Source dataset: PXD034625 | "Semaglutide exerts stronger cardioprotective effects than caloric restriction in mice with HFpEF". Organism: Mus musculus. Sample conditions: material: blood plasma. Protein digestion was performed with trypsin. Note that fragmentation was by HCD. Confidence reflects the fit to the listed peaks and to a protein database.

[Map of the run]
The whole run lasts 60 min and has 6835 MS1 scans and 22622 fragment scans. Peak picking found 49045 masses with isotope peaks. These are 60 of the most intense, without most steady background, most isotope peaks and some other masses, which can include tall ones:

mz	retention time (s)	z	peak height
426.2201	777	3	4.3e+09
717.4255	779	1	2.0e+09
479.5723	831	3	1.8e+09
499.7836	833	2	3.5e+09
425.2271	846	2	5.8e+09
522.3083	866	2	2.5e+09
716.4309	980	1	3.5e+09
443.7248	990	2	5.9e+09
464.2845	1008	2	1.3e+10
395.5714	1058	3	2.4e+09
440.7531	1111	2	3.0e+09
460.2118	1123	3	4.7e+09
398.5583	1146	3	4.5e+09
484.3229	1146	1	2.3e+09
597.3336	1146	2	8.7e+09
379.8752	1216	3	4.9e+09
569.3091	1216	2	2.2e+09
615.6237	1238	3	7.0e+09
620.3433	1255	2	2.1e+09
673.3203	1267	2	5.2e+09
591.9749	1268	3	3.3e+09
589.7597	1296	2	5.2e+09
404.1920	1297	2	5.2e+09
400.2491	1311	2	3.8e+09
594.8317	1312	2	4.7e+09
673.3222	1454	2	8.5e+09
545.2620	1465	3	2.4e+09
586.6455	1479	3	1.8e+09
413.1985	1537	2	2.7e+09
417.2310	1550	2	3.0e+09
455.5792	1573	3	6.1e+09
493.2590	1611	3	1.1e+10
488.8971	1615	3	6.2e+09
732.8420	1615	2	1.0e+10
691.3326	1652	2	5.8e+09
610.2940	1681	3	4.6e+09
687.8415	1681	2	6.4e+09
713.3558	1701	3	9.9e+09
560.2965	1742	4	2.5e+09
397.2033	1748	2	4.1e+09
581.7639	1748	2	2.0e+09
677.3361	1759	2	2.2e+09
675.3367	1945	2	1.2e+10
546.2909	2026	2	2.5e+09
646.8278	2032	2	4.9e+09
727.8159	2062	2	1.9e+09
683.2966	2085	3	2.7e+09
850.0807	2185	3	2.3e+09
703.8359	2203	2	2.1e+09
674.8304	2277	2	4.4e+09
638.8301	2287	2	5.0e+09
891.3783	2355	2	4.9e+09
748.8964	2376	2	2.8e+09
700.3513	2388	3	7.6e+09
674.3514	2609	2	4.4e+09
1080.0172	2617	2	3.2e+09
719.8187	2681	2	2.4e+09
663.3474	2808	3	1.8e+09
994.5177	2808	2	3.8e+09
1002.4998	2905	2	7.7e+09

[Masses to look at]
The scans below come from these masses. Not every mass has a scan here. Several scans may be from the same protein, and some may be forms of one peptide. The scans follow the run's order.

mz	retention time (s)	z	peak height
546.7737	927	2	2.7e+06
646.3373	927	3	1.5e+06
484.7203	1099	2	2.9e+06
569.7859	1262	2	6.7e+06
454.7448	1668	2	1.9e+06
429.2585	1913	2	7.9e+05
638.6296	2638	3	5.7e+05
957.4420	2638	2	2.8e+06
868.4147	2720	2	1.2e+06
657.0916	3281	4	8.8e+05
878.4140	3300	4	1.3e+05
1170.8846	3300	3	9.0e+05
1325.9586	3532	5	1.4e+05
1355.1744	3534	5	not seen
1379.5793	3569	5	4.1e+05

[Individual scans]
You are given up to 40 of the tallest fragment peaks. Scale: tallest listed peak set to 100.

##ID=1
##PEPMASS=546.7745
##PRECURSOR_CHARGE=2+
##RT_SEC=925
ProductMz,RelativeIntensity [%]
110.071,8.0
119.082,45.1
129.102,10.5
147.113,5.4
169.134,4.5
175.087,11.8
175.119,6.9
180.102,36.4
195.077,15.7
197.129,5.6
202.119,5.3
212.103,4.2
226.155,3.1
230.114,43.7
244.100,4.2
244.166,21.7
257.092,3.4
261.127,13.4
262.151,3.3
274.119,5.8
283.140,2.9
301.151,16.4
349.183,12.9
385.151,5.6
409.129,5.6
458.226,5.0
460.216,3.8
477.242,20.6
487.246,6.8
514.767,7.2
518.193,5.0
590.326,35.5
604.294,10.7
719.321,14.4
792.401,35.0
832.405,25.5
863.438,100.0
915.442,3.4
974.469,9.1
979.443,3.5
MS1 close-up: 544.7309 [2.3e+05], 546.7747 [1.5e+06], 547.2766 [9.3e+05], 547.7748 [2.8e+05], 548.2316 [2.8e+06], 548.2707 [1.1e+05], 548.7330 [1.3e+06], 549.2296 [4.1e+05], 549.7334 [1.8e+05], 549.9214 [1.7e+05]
Candidate: TQAW(ox)LQSSR (confidence 90%)
From: Apolipoprotein C-IV (Apoc4, Q61268)
Peak assignments: 863.438 y7+; 230.114 b2+; 590.326 y5+; 792.401 y6+; 477.242 y4+; 301.151 b3+; 349.183 y3+; 974.469 y8-NH3+; 175.119 y1+; 487.246 y8-H2O++; 274.119 AW(ox) internal; 202.119 a2+; 212.103 b2-H2O+; 460.216 y4-NH3+; 262.151 y2+; 283.140 b3-H2O+

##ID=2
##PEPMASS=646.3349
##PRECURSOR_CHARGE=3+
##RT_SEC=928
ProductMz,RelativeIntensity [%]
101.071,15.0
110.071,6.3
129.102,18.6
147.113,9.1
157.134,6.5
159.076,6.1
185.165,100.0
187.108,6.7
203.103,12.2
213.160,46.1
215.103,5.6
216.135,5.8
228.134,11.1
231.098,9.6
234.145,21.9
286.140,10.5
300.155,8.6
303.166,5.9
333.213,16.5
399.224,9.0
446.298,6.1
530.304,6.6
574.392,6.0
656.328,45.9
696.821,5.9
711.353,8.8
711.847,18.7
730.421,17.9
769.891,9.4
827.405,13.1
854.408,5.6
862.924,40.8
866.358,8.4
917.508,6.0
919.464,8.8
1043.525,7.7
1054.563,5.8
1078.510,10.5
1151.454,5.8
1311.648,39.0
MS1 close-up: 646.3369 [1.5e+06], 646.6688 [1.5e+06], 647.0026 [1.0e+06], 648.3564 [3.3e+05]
Candidate: VLADVQPC(cam)HNNDKIVSK (confidence 99%)
From: Mucin-2 (Fcgbp, E9Q9C6)
Peak assignments: 185.165 a2+; 213.160 b2+; 656.328 y11++; 862.924 y15++; 1311.648 y11+; 234.145 y2+; 711.847 y12-NH3++; 129.102 y1-H2O+; 333.213 y3+; 101.071 immonium Q; 827.405 y14++; 228.134 VQ internal; 286.140 ADV internal; 769.891 y13++; 147.113 y1+; 399.224 b4+; 919.464 y16++; 711.353 y12-H2O++; 300.155 LAD internal; 187.108 VS internal; 110.071 immonium H; 446.298 y4+; 917.508 y8+; 574.392 y5+; 1054.563 y9+; 216.135 y2-H2O+; 215.103 DV internal; 854.408 y15-NH3++

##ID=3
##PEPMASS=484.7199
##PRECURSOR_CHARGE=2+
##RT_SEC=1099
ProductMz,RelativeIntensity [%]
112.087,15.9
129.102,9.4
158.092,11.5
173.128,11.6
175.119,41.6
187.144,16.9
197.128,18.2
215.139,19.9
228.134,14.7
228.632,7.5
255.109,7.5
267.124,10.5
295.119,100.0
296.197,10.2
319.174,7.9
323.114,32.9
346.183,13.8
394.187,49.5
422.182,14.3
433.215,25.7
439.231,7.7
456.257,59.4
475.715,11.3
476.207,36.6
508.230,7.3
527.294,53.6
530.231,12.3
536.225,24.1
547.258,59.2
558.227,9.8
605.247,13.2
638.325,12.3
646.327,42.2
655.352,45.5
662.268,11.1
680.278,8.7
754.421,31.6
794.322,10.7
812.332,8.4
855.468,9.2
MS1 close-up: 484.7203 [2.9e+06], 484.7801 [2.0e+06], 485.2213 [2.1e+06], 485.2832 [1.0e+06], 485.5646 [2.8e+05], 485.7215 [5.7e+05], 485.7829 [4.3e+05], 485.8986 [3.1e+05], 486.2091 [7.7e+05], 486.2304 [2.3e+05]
Candidate: unidentified

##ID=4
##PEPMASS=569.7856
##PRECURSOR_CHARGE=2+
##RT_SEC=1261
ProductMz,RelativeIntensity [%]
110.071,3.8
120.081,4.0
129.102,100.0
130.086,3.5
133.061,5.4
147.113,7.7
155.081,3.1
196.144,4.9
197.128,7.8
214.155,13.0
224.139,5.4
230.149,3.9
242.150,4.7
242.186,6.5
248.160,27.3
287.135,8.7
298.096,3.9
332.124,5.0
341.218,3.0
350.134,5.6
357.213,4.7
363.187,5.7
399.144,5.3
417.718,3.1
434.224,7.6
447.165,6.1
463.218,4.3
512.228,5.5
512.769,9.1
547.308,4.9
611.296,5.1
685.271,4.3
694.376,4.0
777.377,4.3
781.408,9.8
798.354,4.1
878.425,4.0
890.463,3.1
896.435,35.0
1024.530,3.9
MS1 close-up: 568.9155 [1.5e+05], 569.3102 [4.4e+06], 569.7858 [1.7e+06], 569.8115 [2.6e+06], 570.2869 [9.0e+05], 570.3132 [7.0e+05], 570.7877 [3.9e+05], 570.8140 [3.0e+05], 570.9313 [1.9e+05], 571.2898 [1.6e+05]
Candidate: QLVLTHC(cam)PGN (confidence 99%)
From: N-acetylmuramoyl-L-alanine amidase (Pglyrp2, Q8VCS0)
Peak assignments: 214.155 a2+; 287.135 y3+; 447.165 y4+; 133.061 y1+; 224.139 b2-H2O+; 242.150 b2+; 685.271 y6+; 798.354 y7+; 110.071 immonium H; 417.718 b7-H2O++; 341.218 b3+

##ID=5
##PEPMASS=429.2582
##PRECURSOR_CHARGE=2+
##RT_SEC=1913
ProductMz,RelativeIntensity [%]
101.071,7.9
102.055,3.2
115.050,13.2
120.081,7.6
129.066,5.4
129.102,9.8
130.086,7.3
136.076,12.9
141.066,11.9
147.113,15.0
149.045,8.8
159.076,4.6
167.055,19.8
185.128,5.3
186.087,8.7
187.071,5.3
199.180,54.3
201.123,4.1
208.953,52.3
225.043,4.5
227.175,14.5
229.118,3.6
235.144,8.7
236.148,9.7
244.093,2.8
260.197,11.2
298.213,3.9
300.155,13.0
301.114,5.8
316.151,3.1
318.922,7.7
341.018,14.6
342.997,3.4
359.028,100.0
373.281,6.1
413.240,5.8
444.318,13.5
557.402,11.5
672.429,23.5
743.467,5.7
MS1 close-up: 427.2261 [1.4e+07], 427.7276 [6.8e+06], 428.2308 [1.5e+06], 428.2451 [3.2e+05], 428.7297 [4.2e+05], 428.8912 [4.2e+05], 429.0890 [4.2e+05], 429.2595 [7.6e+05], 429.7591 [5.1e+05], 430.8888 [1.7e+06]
Candidate: GGADIALLK (confidence 99%)
From: Mast cell protease-11 (Prss34, Q80UR4)
Peak assignments: 672.429 y6+; 147.113 y1+; 444.318 y4+; 115.050 b2+; 300.155 ADI internal; 557.402 y5+; 260.197 y2+; 129.102 y1-H2O+; 186.087 b3+; 130.086 y1-NH3+; 373.281 y3+; 301.114 b4+; 413.240 DIAL internal; 743.467 y7+; 298.213 IAL internal; 244.093 GAD internal

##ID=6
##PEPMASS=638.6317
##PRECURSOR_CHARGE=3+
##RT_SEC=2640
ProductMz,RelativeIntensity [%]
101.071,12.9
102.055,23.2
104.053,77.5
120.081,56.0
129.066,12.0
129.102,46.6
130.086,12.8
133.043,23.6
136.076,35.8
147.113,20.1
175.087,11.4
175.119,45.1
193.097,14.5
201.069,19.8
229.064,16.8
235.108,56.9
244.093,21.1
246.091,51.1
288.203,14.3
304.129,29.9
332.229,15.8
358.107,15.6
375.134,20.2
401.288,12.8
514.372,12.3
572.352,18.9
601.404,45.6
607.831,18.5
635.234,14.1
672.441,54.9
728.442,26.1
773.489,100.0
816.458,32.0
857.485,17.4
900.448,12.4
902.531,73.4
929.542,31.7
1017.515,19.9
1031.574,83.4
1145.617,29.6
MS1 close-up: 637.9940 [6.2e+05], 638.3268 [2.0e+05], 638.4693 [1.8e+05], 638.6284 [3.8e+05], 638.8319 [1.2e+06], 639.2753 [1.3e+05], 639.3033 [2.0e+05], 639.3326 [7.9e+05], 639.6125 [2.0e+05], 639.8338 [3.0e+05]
Candidate: M(ox)EDSGVYVC(cam)EGVNLIGR (confidence 90%)
From: Vascular cell adhesion protein 1 (Vcam1, P29533)
Peak assignments: 104.053 immonium M; 175.119 y1+; 136.076 immonium Y; 728.442 y7+; 133.043 immonium C(cam); 102.055 immonium E; 1017.515 y9+; 572.352 y5+; 857.485 y8+; 635.234 b6+
Likely co-fragmented peptide: MNEETASLLLR [z=2] - 246.091 b2+; 288.203 y2+; 375.134 b3+; 401.288 y3+; 514.372 y4+; 601.404 y5+; 672.441 y6+; 773.489 y7+; 902.531 y8+; 1031.574 y9+; 1145.617 y10+

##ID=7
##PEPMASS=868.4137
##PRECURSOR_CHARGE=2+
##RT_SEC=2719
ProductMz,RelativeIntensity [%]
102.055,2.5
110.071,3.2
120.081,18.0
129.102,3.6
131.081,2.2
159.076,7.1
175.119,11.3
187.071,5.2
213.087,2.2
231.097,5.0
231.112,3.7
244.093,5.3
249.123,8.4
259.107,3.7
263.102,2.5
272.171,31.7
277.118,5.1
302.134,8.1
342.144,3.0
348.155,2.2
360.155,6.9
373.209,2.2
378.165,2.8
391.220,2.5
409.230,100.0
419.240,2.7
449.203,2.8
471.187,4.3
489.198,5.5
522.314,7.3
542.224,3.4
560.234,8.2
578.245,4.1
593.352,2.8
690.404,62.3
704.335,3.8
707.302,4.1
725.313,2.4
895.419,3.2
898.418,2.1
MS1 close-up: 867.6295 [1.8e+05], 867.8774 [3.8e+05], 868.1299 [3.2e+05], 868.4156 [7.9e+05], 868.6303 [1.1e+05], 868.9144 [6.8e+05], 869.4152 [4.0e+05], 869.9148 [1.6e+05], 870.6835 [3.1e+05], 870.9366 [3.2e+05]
Candidate: EFTEAFLGC(triox)PAIHPR (confidence 90%)
From: N-acetylmuramoyl-L-alanine amidase (Pglyrp2, Q8VCS0)
Peak assignments: 409.230 y3+; 690.404 y6+; 272.171 y2+; 120.081 immonium F; 175.119 y1+; 249.123 a2+; 560.234 b5-H2O+; 302.134 TEA internal; 522.314 y4+; 360.155 b3-H2O+; 489.198 b4-H2O+; 277.118 b2+; 231.097 TE internal; 707.302 b6-H2O+; 578.245 b5+; 259.107 b2-H2O+; 895.419 b8+; 110.071 immonium H; 449.203 FTEA internal; 378.165 b3+; 593.352 y5+; 419.240 PAIH internal; 391.220 y3-H2O+; 102.055 a1+; 725.313 b6+; 213.087 TE-H2O internal; 348.155 EAF internal; 898.418 y8+

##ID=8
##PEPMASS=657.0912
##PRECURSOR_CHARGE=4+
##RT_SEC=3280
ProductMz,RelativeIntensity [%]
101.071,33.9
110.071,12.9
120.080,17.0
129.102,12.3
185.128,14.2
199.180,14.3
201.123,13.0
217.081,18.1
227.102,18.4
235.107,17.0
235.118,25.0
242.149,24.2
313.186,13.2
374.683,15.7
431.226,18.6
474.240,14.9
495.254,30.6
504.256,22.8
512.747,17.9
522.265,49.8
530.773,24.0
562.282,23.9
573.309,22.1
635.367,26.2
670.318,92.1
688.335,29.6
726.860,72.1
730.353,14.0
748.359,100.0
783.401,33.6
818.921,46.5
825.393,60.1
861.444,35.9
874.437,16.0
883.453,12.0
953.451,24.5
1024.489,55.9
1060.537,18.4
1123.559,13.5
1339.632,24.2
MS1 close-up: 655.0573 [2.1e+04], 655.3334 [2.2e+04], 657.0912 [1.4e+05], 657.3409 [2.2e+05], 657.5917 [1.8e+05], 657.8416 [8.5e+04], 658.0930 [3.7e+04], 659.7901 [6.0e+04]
Candidate: PHSLSPELQALISEVAQHDVQNGR (confidence 99%)
From: N-acetylmuramoyl-L-alanine amidase (Pglyrp2, Q8VCS0)
Peak assignments: 748.359 b7+; 670.318 y12++; 726.860 y13++; 825.393 y7+; 1024.489 y9+; 522.265 b5+; 818.921 y15++; 861.444 b8+; 101.071 immonium Q; 783.401 y14++; 495.254 b9++; 688.335 y6+; 235.118 b2+; 953.451 y8+; 1339.632 y12+; 242.149 LQ internal; 530.773 b10++; 562.282 y10++; 504.256 b5-H2O+; 573.309 y5+; 431.226 b8++; 1060.537 b10+; 227.102 PE internal; 217.081 SE internal; 512.747 y9++; 874.437 y16-NH3++; 374.683 b7++; 474.240 y4+; 185.128 AL internal; 730.353 b7-H2O+; 1123.559 y10+; 313.186 LQA internal; 201.123 SL internal; 110.071 immonium H

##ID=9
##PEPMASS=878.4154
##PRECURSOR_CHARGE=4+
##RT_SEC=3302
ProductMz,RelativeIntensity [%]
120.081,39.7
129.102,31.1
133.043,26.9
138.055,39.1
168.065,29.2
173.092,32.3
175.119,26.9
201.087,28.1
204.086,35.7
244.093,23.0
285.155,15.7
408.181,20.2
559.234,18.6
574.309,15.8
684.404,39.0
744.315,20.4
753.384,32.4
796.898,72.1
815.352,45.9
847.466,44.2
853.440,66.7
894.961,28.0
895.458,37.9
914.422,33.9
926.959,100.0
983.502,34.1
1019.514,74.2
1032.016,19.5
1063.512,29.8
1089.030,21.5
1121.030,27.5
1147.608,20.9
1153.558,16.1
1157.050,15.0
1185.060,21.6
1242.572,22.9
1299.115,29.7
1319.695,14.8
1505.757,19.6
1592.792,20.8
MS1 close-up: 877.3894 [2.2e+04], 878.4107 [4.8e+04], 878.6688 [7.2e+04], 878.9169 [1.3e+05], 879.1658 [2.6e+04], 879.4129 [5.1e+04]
Candidate: AEGSDVANAVLDGADC(cam)IM(ox)LSGETAKGDYPLEAVR (confidence 99%)
From: Pyruvate kinase PKM (Pkm, P52480)
Peak assignments: 926.959 y17++; 1019.514 y9+; 796.898 y15++; 853.440 y16++; 815.352 b9+; 847.466 y7+; 684.404 y6+; 895.458 y17-CH4SO++ 13C; 983.502 y18++; 914.422 b10+; 753.384 y14++; 173.092 a2+; 1063.512 y19++; 1299.115 y24++; 201.087 b2+; 894.961 y17-CH4SO++; 1121.030 y20++; 133.043 immonium C(cam); 175.119 y1+; 244.093 DGA internal; 1242.572 y23++; 1185.060 y22++; 1089.030 y20-CH4SO++; 1147.608 y10+; 1592.792 y15+; 744.315 b8+; 1505.757 y14+; 559.234 b6+; 574.309 y10++; 285.155 VAN internal; 1319.695 y12+

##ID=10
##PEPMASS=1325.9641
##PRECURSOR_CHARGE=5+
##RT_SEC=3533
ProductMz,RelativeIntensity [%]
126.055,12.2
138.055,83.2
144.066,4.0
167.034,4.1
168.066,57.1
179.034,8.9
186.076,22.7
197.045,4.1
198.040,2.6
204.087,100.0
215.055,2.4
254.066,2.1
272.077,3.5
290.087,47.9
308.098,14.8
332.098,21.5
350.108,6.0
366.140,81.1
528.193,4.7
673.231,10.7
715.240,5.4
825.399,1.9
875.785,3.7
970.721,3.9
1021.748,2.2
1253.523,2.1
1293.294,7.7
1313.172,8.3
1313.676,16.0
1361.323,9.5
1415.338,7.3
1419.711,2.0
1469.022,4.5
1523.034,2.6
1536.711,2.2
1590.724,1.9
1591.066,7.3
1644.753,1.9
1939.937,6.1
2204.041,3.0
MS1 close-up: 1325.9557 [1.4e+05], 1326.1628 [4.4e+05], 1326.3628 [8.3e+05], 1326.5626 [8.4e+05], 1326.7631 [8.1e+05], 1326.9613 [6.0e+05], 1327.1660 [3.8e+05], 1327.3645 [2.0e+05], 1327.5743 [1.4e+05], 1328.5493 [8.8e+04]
Candidate: no reliable match

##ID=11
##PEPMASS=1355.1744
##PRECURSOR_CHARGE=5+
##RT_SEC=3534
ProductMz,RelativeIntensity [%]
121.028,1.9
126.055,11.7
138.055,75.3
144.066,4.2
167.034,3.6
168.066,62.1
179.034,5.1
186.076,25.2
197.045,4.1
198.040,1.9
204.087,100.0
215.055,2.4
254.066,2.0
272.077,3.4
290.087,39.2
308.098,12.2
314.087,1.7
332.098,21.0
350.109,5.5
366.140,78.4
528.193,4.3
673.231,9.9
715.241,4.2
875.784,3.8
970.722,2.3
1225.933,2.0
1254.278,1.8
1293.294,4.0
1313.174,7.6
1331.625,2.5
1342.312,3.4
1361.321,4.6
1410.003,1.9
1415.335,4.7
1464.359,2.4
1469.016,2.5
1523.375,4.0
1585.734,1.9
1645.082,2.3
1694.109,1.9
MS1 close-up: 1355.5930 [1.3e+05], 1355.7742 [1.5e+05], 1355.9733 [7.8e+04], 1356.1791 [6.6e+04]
Candidate: unidentified

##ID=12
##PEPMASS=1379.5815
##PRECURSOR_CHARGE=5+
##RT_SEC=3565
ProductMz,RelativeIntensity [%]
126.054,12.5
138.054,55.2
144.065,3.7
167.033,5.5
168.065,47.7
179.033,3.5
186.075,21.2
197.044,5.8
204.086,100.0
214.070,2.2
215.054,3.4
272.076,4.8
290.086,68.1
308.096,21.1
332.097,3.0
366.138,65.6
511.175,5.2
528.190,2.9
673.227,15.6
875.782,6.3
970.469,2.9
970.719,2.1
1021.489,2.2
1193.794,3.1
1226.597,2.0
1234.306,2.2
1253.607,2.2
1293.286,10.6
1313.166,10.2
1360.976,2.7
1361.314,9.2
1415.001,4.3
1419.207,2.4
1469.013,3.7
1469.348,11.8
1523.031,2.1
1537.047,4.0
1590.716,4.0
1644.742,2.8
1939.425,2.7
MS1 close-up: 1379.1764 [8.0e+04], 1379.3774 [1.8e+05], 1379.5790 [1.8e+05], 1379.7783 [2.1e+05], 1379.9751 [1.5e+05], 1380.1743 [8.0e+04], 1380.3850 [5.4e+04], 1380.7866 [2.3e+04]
Candidate: unassigned

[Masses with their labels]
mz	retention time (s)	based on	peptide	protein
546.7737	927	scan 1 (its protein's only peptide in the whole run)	TQAW(ox)LQSSR	Apoc4 (rests on one peptide)
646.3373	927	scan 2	VLADVQPC(cam)HNNDKIVSK	Fcgbp
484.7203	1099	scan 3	unknown	-
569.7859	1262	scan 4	QLVLTHC(cam)PGN	Pglyrp2
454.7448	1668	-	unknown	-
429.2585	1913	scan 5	GGADIALLK	Prss34
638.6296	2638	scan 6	M(ox)EDSGVYVC(cam)EGVNLIGR	Vcam1
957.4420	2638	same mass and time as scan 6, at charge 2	M(ox)EDSGVYVC(cam)EGVNLIGR	Vcam1
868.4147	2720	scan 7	EFTEAFLGC(triox)PAIHPR	Pglyrp2
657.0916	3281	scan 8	PHSLSPELQALISEVAQHDVQNGR	Pglyrp2
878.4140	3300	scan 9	AEGSDVANAVLDGADC(cam)IM(ox)LSGETAKGDYPLEAVR	Pkm
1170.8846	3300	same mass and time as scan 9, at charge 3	AEGSDVANAVLDGADC(cam)IM(ox)LSGETAKGDYPLEAVR	Pkm
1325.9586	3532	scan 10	unknown	-
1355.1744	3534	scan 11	unknown	-
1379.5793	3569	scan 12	unknown	-

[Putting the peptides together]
- Scans 4, 7 and 8: 3 peptides of N-acetylmuramoyl-L-alanine amidase (Pglyrp2, Q8VCS0). These scans cover residues 86-109, 351-365 and 504-513 of its 530 residues.